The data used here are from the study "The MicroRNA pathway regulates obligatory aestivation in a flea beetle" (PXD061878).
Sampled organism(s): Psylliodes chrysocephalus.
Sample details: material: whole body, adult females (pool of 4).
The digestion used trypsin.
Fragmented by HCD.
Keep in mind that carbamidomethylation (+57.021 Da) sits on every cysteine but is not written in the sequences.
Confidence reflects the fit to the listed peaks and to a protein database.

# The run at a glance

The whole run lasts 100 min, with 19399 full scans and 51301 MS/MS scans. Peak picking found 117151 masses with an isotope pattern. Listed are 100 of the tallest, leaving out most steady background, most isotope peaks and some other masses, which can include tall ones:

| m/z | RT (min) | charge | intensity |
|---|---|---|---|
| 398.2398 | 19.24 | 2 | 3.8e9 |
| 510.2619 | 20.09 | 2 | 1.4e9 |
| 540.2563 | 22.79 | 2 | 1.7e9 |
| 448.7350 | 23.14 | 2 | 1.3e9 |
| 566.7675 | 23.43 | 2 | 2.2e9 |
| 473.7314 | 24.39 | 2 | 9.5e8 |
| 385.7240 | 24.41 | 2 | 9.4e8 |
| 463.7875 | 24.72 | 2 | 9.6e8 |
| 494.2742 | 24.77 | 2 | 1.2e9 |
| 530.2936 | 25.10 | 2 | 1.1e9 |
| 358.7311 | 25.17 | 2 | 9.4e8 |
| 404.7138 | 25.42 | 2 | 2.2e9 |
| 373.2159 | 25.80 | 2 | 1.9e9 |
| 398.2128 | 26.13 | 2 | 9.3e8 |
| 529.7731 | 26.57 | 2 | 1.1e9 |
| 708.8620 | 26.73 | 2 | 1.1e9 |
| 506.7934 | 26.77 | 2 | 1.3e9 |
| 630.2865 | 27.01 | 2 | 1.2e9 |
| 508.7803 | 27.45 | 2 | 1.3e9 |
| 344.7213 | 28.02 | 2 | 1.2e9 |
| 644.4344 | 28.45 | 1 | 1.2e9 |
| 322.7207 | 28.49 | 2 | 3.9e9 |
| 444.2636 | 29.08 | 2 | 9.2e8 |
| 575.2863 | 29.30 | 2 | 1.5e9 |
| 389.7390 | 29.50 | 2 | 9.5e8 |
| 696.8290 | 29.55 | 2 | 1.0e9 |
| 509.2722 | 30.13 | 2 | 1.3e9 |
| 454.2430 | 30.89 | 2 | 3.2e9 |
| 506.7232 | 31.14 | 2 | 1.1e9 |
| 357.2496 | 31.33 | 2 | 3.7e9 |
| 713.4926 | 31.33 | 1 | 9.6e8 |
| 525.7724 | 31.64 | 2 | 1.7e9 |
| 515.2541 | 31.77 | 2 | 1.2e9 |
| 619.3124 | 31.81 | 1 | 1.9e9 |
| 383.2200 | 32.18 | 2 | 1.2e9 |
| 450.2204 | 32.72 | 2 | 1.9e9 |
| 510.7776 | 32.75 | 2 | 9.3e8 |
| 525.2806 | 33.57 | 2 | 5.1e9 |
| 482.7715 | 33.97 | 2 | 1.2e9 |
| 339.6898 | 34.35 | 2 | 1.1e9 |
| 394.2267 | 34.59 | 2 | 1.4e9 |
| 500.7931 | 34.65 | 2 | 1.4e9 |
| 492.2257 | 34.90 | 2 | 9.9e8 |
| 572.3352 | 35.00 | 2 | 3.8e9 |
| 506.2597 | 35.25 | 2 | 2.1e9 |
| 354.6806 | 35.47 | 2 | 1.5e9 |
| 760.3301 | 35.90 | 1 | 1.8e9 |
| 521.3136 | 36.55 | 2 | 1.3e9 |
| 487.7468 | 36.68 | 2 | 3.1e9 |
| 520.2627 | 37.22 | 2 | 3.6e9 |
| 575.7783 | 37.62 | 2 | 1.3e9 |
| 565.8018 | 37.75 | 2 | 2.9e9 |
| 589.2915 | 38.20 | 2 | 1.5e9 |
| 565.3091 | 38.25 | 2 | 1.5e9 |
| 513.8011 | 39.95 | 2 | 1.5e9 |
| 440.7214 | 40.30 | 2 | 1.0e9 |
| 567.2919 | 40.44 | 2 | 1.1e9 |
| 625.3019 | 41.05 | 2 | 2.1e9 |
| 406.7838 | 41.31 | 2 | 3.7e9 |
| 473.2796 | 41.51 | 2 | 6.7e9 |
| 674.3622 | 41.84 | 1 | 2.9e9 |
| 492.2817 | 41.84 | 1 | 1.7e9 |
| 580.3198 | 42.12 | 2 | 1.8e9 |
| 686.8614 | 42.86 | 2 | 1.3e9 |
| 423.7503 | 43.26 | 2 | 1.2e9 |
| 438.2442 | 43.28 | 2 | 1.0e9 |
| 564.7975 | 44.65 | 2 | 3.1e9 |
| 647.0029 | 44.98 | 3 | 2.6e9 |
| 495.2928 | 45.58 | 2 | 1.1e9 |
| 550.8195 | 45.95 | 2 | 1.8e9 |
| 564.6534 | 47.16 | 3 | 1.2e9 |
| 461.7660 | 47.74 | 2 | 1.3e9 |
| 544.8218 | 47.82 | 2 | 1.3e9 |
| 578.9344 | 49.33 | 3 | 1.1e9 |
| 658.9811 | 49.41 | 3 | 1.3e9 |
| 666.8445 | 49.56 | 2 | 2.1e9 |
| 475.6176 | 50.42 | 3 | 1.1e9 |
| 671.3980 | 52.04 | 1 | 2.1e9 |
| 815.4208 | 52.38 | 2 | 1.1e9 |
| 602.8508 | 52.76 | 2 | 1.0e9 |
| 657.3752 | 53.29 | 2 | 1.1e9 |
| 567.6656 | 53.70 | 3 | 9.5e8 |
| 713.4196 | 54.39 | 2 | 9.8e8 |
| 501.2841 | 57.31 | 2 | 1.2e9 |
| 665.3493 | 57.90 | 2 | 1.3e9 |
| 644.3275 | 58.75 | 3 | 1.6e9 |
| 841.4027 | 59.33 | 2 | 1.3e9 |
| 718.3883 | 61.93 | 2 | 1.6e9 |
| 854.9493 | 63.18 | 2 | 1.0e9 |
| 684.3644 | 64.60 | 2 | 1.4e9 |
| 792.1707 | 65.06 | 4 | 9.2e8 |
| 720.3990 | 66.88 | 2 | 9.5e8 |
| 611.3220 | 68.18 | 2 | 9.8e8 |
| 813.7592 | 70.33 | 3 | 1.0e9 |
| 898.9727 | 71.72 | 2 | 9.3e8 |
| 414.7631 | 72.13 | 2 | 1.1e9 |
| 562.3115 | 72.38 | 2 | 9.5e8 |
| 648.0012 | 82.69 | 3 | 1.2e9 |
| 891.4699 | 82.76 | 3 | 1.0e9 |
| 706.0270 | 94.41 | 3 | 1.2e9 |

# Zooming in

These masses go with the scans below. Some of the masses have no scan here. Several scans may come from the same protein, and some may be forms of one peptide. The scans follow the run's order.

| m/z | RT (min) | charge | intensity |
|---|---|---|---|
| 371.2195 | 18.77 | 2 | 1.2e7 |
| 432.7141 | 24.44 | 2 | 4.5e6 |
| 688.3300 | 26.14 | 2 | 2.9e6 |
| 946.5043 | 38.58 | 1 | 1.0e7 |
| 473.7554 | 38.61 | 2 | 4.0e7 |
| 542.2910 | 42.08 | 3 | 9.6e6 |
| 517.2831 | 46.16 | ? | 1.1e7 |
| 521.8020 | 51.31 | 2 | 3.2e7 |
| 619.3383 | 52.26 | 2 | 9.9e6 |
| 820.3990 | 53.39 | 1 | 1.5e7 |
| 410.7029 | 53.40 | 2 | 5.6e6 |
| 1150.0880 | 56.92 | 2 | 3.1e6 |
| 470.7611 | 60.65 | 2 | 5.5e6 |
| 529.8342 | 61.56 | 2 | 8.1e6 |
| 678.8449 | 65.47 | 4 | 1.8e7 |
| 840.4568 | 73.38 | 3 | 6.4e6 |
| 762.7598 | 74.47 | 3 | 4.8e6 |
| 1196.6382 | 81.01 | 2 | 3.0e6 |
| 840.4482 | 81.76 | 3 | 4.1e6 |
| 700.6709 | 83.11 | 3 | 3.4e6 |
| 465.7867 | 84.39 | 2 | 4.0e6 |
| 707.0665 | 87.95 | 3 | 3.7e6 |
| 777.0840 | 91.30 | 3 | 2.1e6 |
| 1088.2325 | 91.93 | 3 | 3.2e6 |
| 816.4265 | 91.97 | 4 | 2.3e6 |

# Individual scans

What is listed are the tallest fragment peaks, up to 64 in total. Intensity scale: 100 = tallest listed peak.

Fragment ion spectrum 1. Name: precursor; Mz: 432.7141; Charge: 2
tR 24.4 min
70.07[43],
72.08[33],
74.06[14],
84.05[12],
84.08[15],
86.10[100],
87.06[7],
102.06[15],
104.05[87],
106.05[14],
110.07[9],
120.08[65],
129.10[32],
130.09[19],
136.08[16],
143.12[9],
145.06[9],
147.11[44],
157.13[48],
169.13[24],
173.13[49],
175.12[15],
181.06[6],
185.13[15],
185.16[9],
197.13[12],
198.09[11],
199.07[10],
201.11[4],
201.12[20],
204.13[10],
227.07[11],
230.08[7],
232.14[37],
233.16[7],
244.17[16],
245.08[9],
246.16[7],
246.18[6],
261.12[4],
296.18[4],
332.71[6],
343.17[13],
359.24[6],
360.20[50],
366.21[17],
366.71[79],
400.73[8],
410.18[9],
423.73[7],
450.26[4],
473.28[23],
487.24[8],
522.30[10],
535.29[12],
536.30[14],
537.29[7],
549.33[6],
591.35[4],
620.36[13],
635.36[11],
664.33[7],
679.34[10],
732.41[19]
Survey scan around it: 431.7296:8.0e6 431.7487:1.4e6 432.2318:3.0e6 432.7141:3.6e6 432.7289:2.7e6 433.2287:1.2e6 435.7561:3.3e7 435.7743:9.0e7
Match: EDFLQGR - 0.99
Explained peaks: 84.05 -> imm(E-H2O), 86.10 -> imm(L/I), 102.06 -> a1, 120.08 -> imm(F), 175.12 -> y1, 227.07 -> b2-H2O, 232.14 -> y2, 245.08 -> b2, 343.17 -> y3-NH3, 360.20 -> y3, 473.28 -> y4, 620.36 -> y5

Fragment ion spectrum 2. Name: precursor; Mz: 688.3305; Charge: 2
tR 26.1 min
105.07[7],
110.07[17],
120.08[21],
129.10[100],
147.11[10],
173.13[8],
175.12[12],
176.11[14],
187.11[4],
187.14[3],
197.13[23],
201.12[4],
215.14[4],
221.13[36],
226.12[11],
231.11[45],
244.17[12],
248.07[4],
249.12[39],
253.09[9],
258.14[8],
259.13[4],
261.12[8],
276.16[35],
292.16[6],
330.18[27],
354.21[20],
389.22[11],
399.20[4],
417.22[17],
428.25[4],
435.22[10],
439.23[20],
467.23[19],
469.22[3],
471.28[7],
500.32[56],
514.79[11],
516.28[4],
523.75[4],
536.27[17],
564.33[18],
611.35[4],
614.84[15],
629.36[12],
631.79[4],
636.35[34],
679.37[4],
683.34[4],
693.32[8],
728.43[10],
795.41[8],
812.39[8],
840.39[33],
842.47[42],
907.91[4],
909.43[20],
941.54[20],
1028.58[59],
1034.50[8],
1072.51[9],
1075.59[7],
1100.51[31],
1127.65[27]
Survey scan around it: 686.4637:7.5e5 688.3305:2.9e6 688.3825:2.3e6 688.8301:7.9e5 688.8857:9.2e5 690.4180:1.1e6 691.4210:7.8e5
Match: ITDHPEFPYKE - 0.99
Explained peaks: 110.07 -> imm(H), 120.08 -> imm(F), 187.14 -> a2, 197.13 -> b2-H2O, 215.14 -> b2, 258.14 -> y2-H2O, 259.13 -> y2-NH3, 276.16 -> y2, 389.22 -> int. PYK, 439.23 -> a4, 467.23 -> b4, 469.22 -> b8++, 523.75 -> y8++, 536.27 -> y4, 631.79 -> y10++, 683.34 -> y5, 693.32 -> b6, 812.39 -> y6, 840.39 -> b7, 909.43 -> y7, 1072.51 -> a9, 1100.51 -> b9

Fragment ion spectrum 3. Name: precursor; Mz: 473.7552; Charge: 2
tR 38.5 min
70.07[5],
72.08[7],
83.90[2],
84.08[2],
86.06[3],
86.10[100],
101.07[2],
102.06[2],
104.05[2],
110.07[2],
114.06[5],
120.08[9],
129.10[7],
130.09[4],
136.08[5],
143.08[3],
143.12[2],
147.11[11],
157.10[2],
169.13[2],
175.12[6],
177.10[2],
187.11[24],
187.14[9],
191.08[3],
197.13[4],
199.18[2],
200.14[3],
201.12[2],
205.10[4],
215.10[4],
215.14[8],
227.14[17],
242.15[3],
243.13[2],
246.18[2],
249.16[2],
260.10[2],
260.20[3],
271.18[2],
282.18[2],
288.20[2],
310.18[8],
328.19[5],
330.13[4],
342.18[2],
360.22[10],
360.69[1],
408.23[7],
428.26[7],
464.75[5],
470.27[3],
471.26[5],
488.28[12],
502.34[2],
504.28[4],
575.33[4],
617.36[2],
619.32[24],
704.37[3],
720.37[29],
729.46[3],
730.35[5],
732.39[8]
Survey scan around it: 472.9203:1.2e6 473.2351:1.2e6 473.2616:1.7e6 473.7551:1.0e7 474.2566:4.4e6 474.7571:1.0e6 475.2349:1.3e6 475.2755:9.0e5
Match: [Acetyl]-ALTMQGGVK - 0.99
Explained peaks: 72.08 -> imm(V), 84.08 -> imm(K-NH3), 86.06 -> a1, 86.10 -> imm(L/I), 101.07 -> imm(Q), 104.05 -> imm(M), 114.06 -> b1, 129.10 -> y1-H2O, 130.09 -> y1-NH3, 147.11 -> y1, 157.10 -> int. GV, 187.14 -> int. LT-CO, 197.13 -> int. LT-H2O, 215.14 -> int. LT, 227.14 -> b2, 246.18 -> y2, 260.10 -> int. MQ, 310.18 -> b3-H2O, 328.19 -> b3, 342.18 -> int. QGGV, 360.22 -> y4, 360.69 -> y7++, 408.23 -> y8-H2O++, 464.75 -> prec-H2O++, 471.26 -> y5-NH3, 488.28 -> y5, 619.32 -> y6, 720.37 -> y7

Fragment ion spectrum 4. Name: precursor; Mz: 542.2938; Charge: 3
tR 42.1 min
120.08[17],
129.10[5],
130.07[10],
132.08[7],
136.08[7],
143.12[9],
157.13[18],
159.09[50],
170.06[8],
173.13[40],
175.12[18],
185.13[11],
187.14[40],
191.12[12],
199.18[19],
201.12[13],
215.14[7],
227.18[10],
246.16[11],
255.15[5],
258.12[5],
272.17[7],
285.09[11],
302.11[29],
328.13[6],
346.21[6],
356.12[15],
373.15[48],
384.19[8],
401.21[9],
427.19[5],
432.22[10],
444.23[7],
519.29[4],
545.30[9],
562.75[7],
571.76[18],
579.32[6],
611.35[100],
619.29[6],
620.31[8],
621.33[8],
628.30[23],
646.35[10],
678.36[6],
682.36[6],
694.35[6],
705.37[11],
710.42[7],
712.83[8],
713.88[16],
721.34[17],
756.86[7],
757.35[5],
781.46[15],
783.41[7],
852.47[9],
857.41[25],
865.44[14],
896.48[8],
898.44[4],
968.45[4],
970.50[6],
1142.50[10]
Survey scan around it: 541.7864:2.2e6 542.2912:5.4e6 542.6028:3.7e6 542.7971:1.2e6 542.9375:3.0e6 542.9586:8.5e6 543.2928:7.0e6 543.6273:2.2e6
Match: TIGISNWGIHQIER at M+1 - 0.80 / something else - 0.20
Explained peaks: 159.09 -> imm(W), 175.12 -> y1, 187.14 -> a2, 215.14 -> b2, 545.30 -> y4, 620.31 -> y10++, 682.36 -> y5, 705.37 -> y12++, 852.47 -> y7

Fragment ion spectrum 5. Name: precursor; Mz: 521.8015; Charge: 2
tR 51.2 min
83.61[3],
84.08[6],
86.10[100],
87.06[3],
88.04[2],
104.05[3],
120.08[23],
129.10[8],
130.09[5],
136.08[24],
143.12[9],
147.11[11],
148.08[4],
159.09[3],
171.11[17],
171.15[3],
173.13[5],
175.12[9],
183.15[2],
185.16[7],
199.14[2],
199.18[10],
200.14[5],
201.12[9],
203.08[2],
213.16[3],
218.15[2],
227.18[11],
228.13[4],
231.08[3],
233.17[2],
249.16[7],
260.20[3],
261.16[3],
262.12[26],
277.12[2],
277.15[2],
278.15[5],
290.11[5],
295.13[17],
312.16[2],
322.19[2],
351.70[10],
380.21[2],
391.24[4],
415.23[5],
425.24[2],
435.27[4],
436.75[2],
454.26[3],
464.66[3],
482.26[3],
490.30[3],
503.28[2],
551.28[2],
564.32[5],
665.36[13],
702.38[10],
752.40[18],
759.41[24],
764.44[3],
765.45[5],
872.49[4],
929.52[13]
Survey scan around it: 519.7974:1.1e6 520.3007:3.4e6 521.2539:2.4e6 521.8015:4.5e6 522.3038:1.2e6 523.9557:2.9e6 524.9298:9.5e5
Match: LGLGPDVLMK - 0.99
Explained peaks: 84.08 -> imm(K-NH3), 86.10 -> imm(L/I), 88.04 -> imm(D), 104.05 -> imm(M), 129.10 -> y1-H2O, 130.09 -> y1-NH3, 143.12 -> a2, 147.11 -> y1, 171.11 -> b2, 185.16 -> int. VL-CO, 213.16 -> int. VL, 228.13 -> int. GLG, 278.15 -> y2, 312.16 -> int. PDV, 351.70 -> y6++, 380.21 -> y7++, 391.24 -> y3, 425.24 -> int. PDVL, 436.75 -> y8++, 490.30 -> y4, 702.38 -> y6, 759.41 -> y7, 765.45 -> b8, 872.49 -> y8, 929.52 -> y9

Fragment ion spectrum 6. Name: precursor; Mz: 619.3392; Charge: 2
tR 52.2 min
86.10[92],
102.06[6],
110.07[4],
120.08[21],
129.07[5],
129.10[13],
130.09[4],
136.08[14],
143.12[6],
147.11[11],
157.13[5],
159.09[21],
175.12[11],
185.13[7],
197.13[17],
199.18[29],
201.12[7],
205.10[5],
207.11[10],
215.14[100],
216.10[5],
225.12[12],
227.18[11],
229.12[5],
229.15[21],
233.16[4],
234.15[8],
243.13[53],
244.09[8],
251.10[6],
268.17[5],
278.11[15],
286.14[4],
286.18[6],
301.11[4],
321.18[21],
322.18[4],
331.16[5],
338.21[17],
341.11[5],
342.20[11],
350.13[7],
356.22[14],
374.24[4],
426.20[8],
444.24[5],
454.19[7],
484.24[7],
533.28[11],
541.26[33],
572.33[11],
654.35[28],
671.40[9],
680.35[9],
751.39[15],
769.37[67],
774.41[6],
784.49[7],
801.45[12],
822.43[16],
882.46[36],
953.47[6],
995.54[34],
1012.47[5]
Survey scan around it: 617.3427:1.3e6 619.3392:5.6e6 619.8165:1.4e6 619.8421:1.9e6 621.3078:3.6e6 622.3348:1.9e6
Match: EILIDIGYSSK - 0.99
Explained peaks: 86.10 -> imm(L/I), 102.06 -> a1, 129.10 -> y1-H2O, 130.09 -> y1-NH3, 136.08 -> imm(Y), 147.11 -> y1, 199.18 -> int. IL-CO, 201.12 -> int. ID-CO, 215.14 -> a2, 225.12 -> b2-H2O, 227.18 -> int. IL, 229.12 -> int. ID, 234.15 -> y2, 243.13 -> b2, 251.10 -> int. YS, 286.14 -> int. DIG, 321.18 -> y3, 338.21 -> b3-H2O, 342.20 -> int. LID, 356.22 -> b3, 484.24 -> y4, 541.26 -> y5, 654.35 -> y6, 769.37 -> y7, 882.46 -> y8, 995.54 -> y9

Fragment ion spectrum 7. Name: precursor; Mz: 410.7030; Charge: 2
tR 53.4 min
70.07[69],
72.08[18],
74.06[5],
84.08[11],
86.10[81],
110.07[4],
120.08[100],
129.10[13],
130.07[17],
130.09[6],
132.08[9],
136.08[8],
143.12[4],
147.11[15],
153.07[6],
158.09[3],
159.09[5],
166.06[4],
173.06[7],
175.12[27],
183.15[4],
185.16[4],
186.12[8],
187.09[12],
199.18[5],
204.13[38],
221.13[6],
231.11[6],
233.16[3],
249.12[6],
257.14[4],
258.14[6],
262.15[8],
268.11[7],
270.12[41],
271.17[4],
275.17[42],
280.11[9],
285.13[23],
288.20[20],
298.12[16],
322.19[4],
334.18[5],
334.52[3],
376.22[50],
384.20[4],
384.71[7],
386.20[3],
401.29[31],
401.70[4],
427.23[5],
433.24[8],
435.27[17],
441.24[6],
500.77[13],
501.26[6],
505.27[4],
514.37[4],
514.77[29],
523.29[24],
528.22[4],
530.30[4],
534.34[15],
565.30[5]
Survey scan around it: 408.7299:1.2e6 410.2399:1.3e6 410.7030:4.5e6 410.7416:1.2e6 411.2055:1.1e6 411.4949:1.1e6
Match: [Gln->pyro-Glu]-QWFTAGK - 0.99
Explained peaks: 74.06 -> imm(T), 84.08 -> imm(K-NH3), 120.08 -> imm(F), 129.10 -> y1-H2O, 130.09 -> y1-NH3, 147.11 -> y1, 159.09 -> imm(W), 186.12 -> y2-H2O, 204.13 -> y2, 258.14 -> y3-NH3, 262.15 -> y5++, 270.12 -> a2, 275.17 -> y3, 280.11 -> b2-H2O, 298.12 -> b2, 376.22 -> y4, 401.70 -> prec-H2O++, 505.27 -> y5-H2O, 523.29 -> y5, 528.22 -> b4-H2O

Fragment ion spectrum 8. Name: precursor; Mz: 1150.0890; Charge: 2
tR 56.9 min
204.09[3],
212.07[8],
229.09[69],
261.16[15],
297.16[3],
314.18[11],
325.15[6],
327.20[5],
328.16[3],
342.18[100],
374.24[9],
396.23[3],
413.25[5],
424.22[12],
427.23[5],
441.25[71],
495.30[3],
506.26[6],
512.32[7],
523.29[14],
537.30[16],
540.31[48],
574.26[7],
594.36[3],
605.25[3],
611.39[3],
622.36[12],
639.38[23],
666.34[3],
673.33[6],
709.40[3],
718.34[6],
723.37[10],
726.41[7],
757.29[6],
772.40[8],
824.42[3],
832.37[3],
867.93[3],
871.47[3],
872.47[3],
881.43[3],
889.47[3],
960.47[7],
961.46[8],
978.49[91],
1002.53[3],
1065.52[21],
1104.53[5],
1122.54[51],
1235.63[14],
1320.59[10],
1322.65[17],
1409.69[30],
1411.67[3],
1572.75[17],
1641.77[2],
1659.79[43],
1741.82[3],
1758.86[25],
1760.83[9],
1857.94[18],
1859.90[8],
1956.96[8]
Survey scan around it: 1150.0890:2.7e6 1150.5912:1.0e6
Match: NNIVVVSYSSLGSPGTGEYLNK at M+1 - 0.99
Explained peaks: 212.07 -> b2-NH3, 229.09 -> b2, 261.16 -> y2, 314.18 -> a3, 325.15 -> b3-NH3, 327.20 -> int. NIV, 342.18 -> b3, 374.24 -> y3, 413.25 -> a4, 424.22 -> b4-NH3, 441.25 -> b4, 512.32 -> a5, 523.29 -> b5-NH3, 537.30 -> y4, 540.31 -> b5, 611.39 -> a6, 639.38 -> b6, 666.34 -> y5, 723.37 -> y6, 726.41 -> b7, 824.42 -> y7, 871.47 -> b8-H2O, 872.47 -> b8-H2O 13C, 889.47 -> b8, 960.47 -> y9-H2O, 961.46 -> y9-NH3, 978.49 -> y9, 1065.52 -> y10, 1104.53 -> y11-H2O, 1122.54 -> y11, 1235.63 -> y12, 1322.65 -> y13, 1409.69 -> y14, 1572.75 -> y15, 1641.77 -> y16-H2O, 1659.79 -> y16, 1741.82 -> y17-NH3, 1758.86 -> y17

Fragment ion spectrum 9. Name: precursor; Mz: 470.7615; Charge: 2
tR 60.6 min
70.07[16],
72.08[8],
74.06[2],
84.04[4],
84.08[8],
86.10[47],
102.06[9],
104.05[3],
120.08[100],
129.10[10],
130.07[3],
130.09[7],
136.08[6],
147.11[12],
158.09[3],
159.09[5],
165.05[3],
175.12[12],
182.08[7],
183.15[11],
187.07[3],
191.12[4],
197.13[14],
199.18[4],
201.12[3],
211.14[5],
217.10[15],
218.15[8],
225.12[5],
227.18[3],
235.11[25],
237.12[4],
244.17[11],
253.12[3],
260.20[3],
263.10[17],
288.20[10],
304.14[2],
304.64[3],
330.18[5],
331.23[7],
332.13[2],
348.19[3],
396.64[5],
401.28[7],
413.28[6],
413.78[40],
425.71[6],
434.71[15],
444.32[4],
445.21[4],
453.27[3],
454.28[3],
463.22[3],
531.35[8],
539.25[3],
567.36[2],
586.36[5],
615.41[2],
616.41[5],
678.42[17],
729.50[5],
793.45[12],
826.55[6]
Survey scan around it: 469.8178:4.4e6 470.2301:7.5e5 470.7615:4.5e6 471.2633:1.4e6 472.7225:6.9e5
Match: FDFSLLAK - 0.99
Explained peaks: 84.08 -> imm(K-NH3), 86.10 -> imm(L/I), 120.08 -> imm(F), 129.10 -> y1-H2O, 130.09 -> y1-NH3, 147.11 -> y1, 199.18 -> int. LL-CO, 201.12 -> y2-NH3, 218.15 -> y2, 227.18 -> int. LL, 235.11 -> a2, 263.10 -> b2, 330.18 -> int. FSL-H2O, 331.23 -> y3, 348.19 -> int. FSL, 444.32 -> y4, 463.22 -> int. DFSL, 531.35 -> y5, 678.42 -> y6, 793.45 -> y7

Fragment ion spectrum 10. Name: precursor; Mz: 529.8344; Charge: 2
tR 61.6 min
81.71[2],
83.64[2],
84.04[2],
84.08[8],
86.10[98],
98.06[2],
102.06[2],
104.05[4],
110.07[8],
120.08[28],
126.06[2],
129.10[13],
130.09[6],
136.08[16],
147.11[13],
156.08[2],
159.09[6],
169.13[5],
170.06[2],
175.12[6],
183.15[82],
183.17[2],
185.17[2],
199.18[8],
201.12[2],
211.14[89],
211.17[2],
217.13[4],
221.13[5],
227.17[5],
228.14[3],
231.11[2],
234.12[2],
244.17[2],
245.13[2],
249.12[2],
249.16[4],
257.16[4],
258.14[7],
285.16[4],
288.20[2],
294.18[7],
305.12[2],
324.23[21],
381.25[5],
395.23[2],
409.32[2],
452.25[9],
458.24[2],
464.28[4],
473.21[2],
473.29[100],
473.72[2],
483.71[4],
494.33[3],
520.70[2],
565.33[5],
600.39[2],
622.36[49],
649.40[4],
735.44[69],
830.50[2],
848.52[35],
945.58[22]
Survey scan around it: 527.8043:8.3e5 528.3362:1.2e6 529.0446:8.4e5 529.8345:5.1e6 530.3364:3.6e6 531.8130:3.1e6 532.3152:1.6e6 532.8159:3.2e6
Match: IPLIGLGTFK - 0.99
Explained peaks: 84.08 -> imm(K-NH3), 86.10 -> imm(L/I), 120.08 -> imm(F), 129.10 -> y1-H2O, 130.09 -> y1-NH3, 147.11 -> y1, 183.15 -> a2, 199.18 -> int. LI-CO, 211.14 -> b2, 221.13 -> int. TF-CO, 227.17 -> int. LI, 231.11 -> int. TF-H2O, 249.12 -> int. TF, 294.18 -> y2, 324.23 -> b3, 381.25 -> int. PLIG, 395.23 -> y3, 452.25 -> y4, 464.28 -> y9-H2O++, 473.29 -> y9++, 494.33 -> b5, 565.33 -> y5, 622.36 -> y6, 735.44 -> y7, 848.52 -> y8, 945.58 -> y9

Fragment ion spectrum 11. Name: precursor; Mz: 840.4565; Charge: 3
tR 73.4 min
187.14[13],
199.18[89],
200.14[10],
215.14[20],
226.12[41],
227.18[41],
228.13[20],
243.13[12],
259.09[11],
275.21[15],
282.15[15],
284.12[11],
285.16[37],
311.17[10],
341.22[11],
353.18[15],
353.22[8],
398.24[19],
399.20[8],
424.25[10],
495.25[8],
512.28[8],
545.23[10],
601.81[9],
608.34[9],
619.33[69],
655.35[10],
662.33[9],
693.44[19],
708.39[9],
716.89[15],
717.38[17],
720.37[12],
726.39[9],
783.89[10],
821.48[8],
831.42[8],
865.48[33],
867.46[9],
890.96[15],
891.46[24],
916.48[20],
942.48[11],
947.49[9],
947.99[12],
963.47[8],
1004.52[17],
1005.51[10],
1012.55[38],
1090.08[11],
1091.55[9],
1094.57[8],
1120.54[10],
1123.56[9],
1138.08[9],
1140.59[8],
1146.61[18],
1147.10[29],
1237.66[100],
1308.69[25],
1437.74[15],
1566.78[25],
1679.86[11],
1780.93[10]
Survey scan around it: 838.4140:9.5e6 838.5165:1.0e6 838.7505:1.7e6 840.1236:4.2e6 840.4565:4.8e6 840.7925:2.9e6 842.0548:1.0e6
Match: LLNGLNLTIEEAPQFGDFSALKK at M+1 - 0.99
Explained peaks: 187.14 -> int. LT-CO, 199.18 -> a2, 200.14 -> int. LN-CO, 215.14 -> int. LT, 226.12 -> int. PQ, 227.18 -> b2, 228.13 -> int. LN, 243.13 -> int. IE, 259.09 -> int. EE, 275.21 -> y2, 285.16 -> int. LNG, 341.22 -> b3, 398.24 -> b4, 399.20 -> int. NGLN, 545.23 -> int. PQFGD, 608.34 -> b6-NH3, 619.33 -> y11++, 693.44 -> y6, 783.89 -> y14++, 865.48 -> y8, 890.96 -> y16++, 891.46 -> y16++ 13C, 947.49 -> y17++, 947.99 -> y17++ 13C, 1004.52 -> y18++, 1012.55 -> y9, 1123.56 -> y10-NH3, 1138.08 -> y21-NH3++, 1140.59 -> y10, 1146.61 -> y21++, 1237.66 -> y11, 1308.69 -> y12, 1437.74 -> y13, 1566.78 -> y14, 1679.86 -> y15, 1780.93 -> y16

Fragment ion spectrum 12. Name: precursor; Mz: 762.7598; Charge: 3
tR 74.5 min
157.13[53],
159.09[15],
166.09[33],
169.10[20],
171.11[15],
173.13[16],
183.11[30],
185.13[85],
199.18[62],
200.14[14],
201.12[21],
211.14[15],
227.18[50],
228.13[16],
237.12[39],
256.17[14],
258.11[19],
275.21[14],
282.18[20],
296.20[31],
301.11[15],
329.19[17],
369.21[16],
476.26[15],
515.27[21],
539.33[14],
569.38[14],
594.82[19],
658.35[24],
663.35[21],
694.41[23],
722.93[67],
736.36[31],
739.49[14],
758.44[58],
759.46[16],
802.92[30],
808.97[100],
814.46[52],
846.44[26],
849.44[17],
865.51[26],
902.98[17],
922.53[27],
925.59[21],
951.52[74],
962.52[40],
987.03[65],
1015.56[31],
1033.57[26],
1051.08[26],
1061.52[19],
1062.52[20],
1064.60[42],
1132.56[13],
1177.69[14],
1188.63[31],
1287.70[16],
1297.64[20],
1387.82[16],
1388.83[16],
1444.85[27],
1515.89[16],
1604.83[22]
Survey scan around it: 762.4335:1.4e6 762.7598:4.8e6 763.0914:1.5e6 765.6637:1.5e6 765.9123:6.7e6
Match: LAAGENLTAGPLLLHSLVWGPR at M+1 - 0.90
Explained peaks: 157.13 -> a2, 159.09 -> imm(W), 173.13 -> int. SL-CO, 183.11 -> int. SL-H2O, 185.13 -> b2, 199.18 -> int. LL-CO, 200.14 -> int. NL-CO, 201.12 -> int. SL, 211.14 -> int. PL, 227.18 -> int. LL, 228.13 -> int. NL, 256.17 -> b3, 258.11 -> int. AGE, 301.11 -> int. GEN, 329.19 -> y3, 476.26 -> y8++, 515.27 -> y4, 694.41 -> y12++, 722.93 -> y13++, 758.44 -> y14++, 808.97 -> y15++, 814.46 -> y7, 865.51 -> y16++, 922.53 -> y17++, 951.52 -> y8, 1015.56 -> y19++, 1051.08 -> y20++, 1064.60 -> y9, 1177.69 -> y10, 1387.82 -> y12, 1388.83 -> y12 13C, 1444.85 -> y13, 1515.89 -> y14

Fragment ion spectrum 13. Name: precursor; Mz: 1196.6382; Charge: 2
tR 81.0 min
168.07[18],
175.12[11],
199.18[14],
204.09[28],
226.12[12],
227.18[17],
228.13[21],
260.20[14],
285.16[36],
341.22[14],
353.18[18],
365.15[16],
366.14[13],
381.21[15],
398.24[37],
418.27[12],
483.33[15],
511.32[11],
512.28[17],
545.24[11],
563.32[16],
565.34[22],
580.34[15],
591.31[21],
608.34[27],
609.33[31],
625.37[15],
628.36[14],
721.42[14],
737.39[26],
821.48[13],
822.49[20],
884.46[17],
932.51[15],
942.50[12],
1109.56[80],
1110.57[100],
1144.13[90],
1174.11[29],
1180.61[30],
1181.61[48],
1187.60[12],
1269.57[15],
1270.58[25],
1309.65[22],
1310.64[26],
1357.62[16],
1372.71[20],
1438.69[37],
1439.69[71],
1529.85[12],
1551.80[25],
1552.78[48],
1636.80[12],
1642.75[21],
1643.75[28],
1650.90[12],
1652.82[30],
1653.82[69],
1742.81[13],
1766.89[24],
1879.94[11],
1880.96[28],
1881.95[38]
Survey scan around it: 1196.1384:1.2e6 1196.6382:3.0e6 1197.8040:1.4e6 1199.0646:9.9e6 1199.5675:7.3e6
Match: LLNGLNLTIEEAPQFGDFSALK at M+2 - 0.99
Explained peaks: 199.18 -> a2, 227.18 -> b2, 260.20 -> y2, 285.16 -> int. LNG, 341.22 -> b3, 381.21 -> b4-NH3, 398.24 -> b4, 418.27 -> y4, 483.33 -> a5, 511.32 -> b5, 545.24 -> int. PQFGD, 565.34 -> y5, 608.34 -> b6-NH3, 625.37 -> b6, 721.42 -> b7-NH3, 737.39 -> y7, 821.48 -> b8-H2O, 884.46 -> y8, 1109.56 -> y10, 1110.57 -> y10 13C, 1180.61 -> y11, 1181.61 -> y11 13C, 1309.65 -> y12, 1310.64 -> y12 13C, 1438.69 -> y13, 1439.69 -> y13 13C, 1551.80 -> y14, 1652.82 -> y15, 1653.82 -> y15 13C, 1879.94 -> y17

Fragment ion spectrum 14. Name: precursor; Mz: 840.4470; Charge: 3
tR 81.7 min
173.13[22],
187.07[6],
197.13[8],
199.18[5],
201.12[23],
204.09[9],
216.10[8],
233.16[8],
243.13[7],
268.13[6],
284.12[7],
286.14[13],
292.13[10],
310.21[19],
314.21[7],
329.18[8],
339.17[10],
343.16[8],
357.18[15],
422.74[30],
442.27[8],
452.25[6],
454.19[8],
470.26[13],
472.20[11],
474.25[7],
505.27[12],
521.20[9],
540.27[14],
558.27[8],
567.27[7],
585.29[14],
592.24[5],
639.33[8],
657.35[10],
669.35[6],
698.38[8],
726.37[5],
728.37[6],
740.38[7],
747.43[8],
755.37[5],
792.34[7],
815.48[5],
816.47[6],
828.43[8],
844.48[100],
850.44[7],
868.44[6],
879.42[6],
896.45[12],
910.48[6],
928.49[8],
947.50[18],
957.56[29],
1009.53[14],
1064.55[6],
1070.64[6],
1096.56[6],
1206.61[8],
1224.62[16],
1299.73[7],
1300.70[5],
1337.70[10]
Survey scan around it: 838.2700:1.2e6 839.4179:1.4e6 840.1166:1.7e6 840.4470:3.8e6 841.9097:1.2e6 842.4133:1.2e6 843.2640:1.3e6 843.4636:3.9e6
Match: SILEDVSLAYQNDIIPSESAILK at M+1 - 0.70 / SILEDVSLAYQN[Deamidated]DIIPSESAILK - 0.15
Explained peaks for the leading candidate: 173.13 -> a2, 201.12 -> b2, 292.13 -> int. YQ, 314.21 -> b3, 343.16 -> int. NDI, 422.74 -> y8++, 472.20 -> int. PSESA, 521.20 -> int. YQND, 540.27 -> b5-H2O, 558.27 -> b5, 585.29 -> int. PSESAI, 639.33 -> b6-H2O, 657.35 -> b6, 726.37 -> b7-H2O, 747.43 -> y7, 844.48 -> y8, 910.48 -> b9-H2O, 928.49 -> b9, 957.56 -> y9, 1070.64 -> y10, 1299.73 -> y12

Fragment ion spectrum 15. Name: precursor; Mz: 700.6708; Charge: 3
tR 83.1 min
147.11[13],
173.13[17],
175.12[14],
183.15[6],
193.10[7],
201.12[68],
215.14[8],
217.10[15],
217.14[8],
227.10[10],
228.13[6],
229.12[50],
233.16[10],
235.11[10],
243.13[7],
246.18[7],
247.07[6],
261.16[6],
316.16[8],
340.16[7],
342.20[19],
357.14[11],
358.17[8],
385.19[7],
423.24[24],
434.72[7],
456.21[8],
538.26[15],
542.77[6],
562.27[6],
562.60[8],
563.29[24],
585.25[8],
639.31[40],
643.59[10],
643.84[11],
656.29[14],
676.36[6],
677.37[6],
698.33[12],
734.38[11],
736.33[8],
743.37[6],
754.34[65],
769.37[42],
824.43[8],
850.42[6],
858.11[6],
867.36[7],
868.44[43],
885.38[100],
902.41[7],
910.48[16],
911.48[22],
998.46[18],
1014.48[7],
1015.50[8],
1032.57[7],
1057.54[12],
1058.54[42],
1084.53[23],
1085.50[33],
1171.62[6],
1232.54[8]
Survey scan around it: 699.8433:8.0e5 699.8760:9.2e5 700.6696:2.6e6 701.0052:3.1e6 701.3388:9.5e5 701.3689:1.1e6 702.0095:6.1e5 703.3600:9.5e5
Match: LPSGDVEAVFSIMDTDFTR - 0.99
Explained peaks: 173.13 -> int. SI-CO, 175.12 -> y1, 183.15 -> a2, 201.12 -> int. SI, 229.12 -> int. VE, 235.11 -> int. FS, 247.07 -> int. MD, 357.14 -> int. PSGD, 423.24 -> y3, 456.21 -> int. PSGDV, 538.26 -> y4, 585.25 -> int. PSGDVE, 639.31 -> y5, 698.33 -> b7, 736.33 -> y6-H2O, 754.34 -> y6, 769.37 -> b8, 867.36 -> y7-H2O, 868.44 -> b9, 885.38 -> y7, 998.46 -> y8, 1084.53 -> b11-H2O, 1085.50 -> y9

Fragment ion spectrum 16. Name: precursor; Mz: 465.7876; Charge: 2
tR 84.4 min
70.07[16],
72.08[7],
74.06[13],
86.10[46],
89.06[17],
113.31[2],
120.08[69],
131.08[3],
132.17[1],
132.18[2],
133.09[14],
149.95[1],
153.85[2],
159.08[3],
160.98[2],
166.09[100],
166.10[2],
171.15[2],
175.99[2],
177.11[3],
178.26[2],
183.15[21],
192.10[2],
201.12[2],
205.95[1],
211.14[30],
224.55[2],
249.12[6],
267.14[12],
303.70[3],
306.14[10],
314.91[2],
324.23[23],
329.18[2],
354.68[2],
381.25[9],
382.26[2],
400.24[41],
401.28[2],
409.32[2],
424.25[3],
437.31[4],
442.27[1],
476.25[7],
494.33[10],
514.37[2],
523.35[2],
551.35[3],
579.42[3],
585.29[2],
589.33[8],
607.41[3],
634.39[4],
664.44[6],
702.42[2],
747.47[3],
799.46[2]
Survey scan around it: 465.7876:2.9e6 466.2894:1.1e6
Match: IPIIGLGTF - 0.98
Explained peaks: 70.07 -> imm(P), 74.06 -> imm(T), 86.10 -> imm(L/I), 120.08 -> imm(F), 131.08 -> int. GT-CO, 159.08 -> int. GT, 166.09 -> y1, 183.15 -> a2, 211.14 -> b2, 249.12 -> y2-H2O, 267.14 -> y2, 306.14 -> y3-H2O, 324.23 -> b3, 329.18 -> int. GLGT, 381.25 -> int. PIIG, 409.32 -> a4, 437.31 -> b4, 476.25 -> y5-H2O, 494.33 -> b5, 551.35 -> int. PIIGLG, 579.42 -> a6, 589.33 -> y6-H2O, 607.41 -> b6, 664.44 -> b7, 702.42 -> y7-H2O, 747.47 -> b8-H2O, 799.46 -> y8-H2O

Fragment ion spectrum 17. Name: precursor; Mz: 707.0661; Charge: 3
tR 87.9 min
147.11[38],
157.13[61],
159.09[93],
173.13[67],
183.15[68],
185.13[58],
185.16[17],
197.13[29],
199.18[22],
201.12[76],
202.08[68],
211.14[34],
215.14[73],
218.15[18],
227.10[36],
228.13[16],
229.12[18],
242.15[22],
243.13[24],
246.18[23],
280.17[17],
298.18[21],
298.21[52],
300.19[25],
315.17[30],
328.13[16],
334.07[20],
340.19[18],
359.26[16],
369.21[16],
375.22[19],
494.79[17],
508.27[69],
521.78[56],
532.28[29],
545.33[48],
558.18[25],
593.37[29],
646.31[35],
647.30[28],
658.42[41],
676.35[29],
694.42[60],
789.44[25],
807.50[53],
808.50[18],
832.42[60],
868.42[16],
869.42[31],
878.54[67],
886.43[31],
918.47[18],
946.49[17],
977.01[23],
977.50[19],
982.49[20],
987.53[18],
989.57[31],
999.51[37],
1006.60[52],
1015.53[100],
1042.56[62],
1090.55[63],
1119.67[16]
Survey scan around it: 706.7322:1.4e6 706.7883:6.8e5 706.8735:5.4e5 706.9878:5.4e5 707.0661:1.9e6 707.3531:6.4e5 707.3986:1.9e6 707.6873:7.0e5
Match: SLVQENSQLLQALTSFIVK at M+1 - 0.99
Explained peaks: 147.11 -> y1, 173.13 -> a2, 201.12 -> b2, 246.18 -> y2, 300.19 -> b3, 359.26 -> y3, 494.79 -> y9-H2O++, 593.37 -> y5, 694.42 -> y6, 807.50 -> y7, 868.42 -> b8-H2O, 869.42 -> b8-H2O 13C, 878.54 -> y8, 886.43 -> b8, 982.49 -> b9-NH3, 989.57 -> y9-NH3, 999.51 -> b9, 1006.60 -> y9, 1119.67 -> y10

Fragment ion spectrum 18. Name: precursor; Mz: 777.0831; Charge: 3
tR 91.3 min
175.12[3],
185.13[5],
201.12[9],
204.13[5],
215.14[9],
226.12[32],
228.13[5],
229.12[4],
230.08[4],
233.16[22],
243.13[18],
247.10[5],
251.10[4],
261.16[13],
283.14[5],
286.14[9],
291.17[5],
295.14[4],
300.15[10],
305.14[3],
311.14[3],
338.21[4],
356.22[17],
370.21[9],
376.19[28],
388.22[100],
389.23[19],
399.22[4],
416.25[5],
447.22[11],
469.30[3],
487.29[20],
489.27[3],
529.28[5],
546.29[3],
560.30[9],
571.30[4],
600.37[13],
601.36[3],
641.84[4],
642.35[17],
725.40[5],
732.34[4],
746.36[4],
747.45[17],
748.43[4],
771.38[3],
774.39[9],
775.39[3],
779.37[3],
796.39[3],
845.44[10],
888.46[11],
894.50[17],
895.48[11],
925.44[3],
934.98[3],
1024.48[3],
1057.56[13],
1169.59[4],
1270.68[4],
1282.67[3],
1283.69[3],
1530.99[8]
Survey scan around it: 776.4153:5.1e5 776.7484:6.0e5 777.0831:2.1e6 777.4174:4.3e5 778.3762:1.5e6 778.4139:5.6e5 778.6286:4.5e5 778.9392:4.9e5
Match: IFDLAVDALSPQYFFLVPSGK at M+2 - 0.99
Explained peaks: 185.13 -> int. LA, 201.12 -> int. LS, 204.13 -> y2, 226.12 -> int. PQ, 229.12 -> int. DL, 233.16 -> a2, 261.16 -> b2, 283.14 -> int. YF-CO, 286.14 -> int. AVD, 291.17 -> y3, 295.14 -> int. FF, 300.15 -> int. DLA, 311.14 -> int. YF, 370.21 -> y4-H2O, 376.19 -> b3, 388.22 -> y4, 399.22 -> int. DLAV, 447.22 -> int. FDLA, 487.29 -> y5, 489.27 -> b4, 529.28 -> y9++, 560.30 -> b5, 600.37 -> y6, 641.84 -> y11++, 747.45 -> y7, 774.39 -> b7, 845.44 -> b8, 894.50 -> y8, 1057.56 -> y9, 1270.68 -> b12, 1282.67 -> y11

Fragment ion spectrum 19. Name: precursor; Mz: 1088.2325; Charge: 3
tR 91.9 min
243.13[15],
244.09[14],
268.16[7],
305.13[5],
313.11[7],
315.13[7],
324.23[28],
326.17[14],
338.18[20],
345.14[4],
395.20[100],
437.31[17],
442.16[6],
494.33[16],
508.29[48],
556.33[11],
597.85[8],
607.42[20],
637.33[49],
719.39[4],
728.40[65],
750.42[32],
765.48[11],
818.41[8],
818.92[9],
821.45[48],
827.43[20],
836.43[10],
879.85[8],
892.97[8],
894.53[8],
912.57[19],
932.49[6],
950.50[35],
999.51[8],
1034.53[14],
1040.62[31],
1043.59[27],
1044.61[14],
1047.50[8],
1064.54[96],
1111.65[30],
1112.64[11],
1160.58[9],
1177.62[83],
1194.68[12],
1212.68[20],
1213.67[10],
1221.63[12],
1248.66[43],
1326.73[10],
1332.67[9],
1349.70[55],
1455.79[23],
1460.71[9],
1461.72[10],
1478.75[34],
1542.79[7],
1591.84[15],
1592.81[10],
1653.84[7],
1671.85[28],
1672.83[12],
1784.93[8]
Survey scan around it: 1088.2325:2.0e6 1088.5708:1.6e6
Compared with scan 16, the neutral mass is about 2332.12 Da heavier. The peaks in common include scan 16's b3, b4, b5 and b6.
Match: IPIIGLGTFQATNESELETALNEALEIGYR - 0.95
Explained peaks: 243.13 -> int. EL, 244.09 -> int. NE, 315.13 -> int. NEA, 324.23 -> b3, 338.18 -> y2, 345.14 -> int. TNE, 395.20 -> y3, 437.31 -> b4, 494.33 -> b5, 508.29 -> y4, 607.42 -> b6, 637.33 -> y5, 750.42 -> y6, 765.48 -> b8, 821.45 -> y7, 912.57 -> b9, 932.49 -> y8-H2O, 950.50 -> y8, 1040.62 -> b10, 1047.50 -> y9-NH3, 1064.54 -> y9, 1111.65 -> b11, 1177.62 -> y10, 1194.68 -> b12-H2O, 1248.66 -> y11, 1326.73 -> b13, 1332.67 -> y12-NH3, 1349.70 -> y12, 1455.79 -> b14, 1461.72 -> y13-NH3, 1478.75 -> y13, 1591.84 -> y14, 1653.84 -> b16-H2O, 1671.85 -> b16, 1784.93 -> b17

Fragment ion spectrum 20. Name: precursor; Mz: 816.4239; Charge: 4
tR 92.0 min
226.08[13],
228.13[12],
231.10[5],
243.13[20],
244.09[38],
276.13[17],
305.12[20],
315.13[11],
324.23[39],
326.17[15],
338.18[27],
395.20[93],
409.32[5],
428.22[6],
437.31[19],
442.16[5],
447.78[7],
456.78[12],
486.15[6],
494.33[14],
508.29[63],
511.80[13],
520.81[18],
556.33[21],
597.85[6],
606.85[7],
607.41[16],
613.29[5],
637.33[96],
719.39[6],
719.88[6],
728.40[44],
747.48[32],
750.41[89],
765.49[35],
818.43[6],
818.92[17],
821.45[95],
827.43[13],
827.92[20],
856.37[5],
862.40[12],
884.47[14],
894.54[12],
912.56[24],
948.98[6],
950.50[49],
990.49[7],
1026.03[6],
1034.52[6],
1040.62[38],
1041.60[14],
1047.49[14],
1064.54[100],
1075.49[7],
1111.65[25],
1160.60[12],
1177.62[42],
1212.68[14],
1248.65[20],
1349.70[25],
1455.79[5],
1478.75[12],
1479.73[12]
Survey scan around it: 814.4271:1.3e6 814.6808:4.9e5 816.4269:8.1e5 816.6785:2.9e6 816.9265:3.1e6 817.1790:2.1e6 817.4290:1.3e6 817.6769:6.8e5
The same neutral mass as scan 19, at another charge and at about the same time. Recurring here: scan 19's y6, y7, y8, y9, y10, y11, y12 and y13.
Match: IPIIGLGTFQATNESELETALNEALEIGYR - 0.98
Explained peaks: 226.08 -> int. NE-H2O, 228.13 -> int. LN, 231.10 -> int. ET, 243.13 -> int. EL, 244.09 -> int. NE, 276.13 -> int. FQ, 315.13 -> int. NEA, 324.23 -> b3, 338.18 -> y2, 395.20 -> y3, 409.32 -> a4, 428.22 -> int. ALNE, 437.31 -> b4, 494.33 -> b5, 508.29 -> y4, 607.41 -> b6, 637.33 -> y5, 747.48 -> b8-H2O, 750.41 -> y6, 765.49 -> b8, 821.45 -> y7, 894.54 -> b9-H2O, 912.56 -> b9, 950.50 -> y8, 1040.62 -> b10, 1064.54 -> y9, 1111.65 -> b11, 1160.60 -> y10-NH3, 1177.62 -> y10, 1248.65 -> y11, 1349.70 -> y12, 1455.79 -> b14, 1478.75 -> y13

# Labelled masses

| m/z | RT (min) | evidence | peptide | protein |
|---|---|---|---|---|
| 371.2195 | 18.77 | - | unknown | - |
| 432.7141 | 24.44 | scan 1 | EDFLQGR | UBR-type domain-containing protein (A0A9P0GEA6) |
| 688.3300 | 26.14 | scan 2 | ITDHPEFPYKE | NADP-dependent oxidoreductase domain-containing protein (A0A9P0G430) |
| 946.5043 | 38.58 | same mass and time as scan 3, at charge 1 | [Acetyl]-ALTMQGGVK | NADP-dependent oxidoreductase domain-containing protein (A0A9P0G430) |
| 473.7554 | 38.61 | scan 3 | [Acetyl]-ALTMQGGVK | NADP-dependent oxidoreductase domain-containing protein (A0A9P0G430) |
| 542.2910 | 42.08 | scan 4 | TIGISNWGIHQIER at M+1 (uncertain) | NADP-dependent oxidoreductase domain-containing protein (A0A9P0G430), if the peptide is right |
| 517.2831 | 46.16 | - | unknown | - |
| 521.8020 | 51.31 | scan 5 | LGLGPDVLMK | Alpha-methylacyl-CoA racemase (A0A9P0GA09) |
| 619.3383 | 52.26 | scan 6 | EILIDIGYSSK | Alpha-methylacyl-CoA racemase (A0A9P0GA09) |
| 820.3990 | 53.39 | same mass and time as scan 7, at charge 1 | [Gln->pyro-Glu]-QWFTAGK | NADP-dependent oxidoreductase domain-containing protein (A0A9P0G430) |
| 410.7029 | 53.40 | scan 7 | [Gln->pyro-Glu]-QWFTAGK | NADP-dependent oxidoreductase domain-containing protein (A0A9P0G430) |
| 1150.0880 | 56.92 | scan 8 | NNIVVVSYSSLGSPGTGEYLNK at M+1 | NADP-dependent oxidoreductase domain-containing protein (A0A9P0G430) |
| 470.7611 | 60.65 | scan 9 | FDFSLLAK | UBR-type domain-containing protein (A0A9P0GEA6) |
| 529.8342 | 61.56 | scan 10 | IPLIGLGTFK | a variant or close relative of NADP-dependent oxidoreductase domain-containing protein (A0A9P0G430) |
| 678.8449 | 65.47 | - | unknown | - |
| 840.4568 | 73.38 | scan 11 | LLNGLNLTIEEAPQFGDFSALKK at M+1 | Alpha-methylacyl-CoA racemase (A0A9P0GA09) |
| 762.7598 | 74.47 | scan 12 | LAAGENLTAGPLLLHSLVWGPR at M+1 | UBR-type domain-containing protein (A0A9P0GEA6) |
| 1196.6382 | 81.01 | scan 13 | LLNGLNLTIEEAPQFGDFSALK at M+2 | Alpha-methylacyl-CoA racemase (A0A9P0GA09) |
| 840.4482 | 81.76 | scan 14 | SILEDVSLAYQNDIIPSESAILK at M+1 (uncertain) | UBR-type domain-containing protein (A0A9P0GEA6) |
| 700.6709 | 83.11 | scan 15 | LPSGDVEAVFSIMDTDFTR | glucose-6-phosphate 1-epimerase (A0A9P0G8C8) |
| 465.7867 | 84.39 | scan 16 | IPIIGLGTF | NADP-dependent oxidoreductase domain-containing protein (A0A9P0G430) |
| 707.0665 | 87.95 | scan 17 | SLVQENSQLLQALTSFIVK at M+1 | UBR-type domain-containing protein (A0A9P0GEA6) |
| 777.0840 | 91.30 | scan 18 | IFDLAVDALSPQYFFLVPSGK at M+2 | UBR-type domain-containing protein (A0A9P0GEA6) |
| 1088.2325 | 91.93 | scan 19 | IPIIGLGTFQATNESELETALNEALEIGYR | NADP-dependent oxidoreductase domain-containing protein (A0A9P0G430) |
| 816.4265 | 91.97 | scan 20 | IPIIGLGTFQATNESELETALNEALEIGYR | NADP-dependent oxidoreductase domain-containing protein (A0A9P0G430) |

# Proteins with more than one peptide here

- Scans 1, 9, 12, 14, 17 and 18: 6 peptides of UBR-type domain-containing protein (PSYICH_LOCUS7498, A0A9P0GEA6). These scans cover residues 1008-1029, 1218-1240, 1508-1526, 2041-2061, 3705-3712 and 4350-4356 of its 5176 residues.
- Scans 2, 3, 7, 8, 10, 16, 19 and 20: 7 peptides of NADP-dependent oxidoreductase domain-containing protein (PSYICH_LOCUS2307, A0A9P0G430) or of its close relatives. Scan 4 may belong here too.
- Scans 5, 6, 11 and 13: 4 peptides of Alpha-methylacyl-CoA racemase (PSYICH_LOCUS3032, A0A9P0GA09). These scans cover residues 88-97, 245-267 and 350-360 of its 379 residues.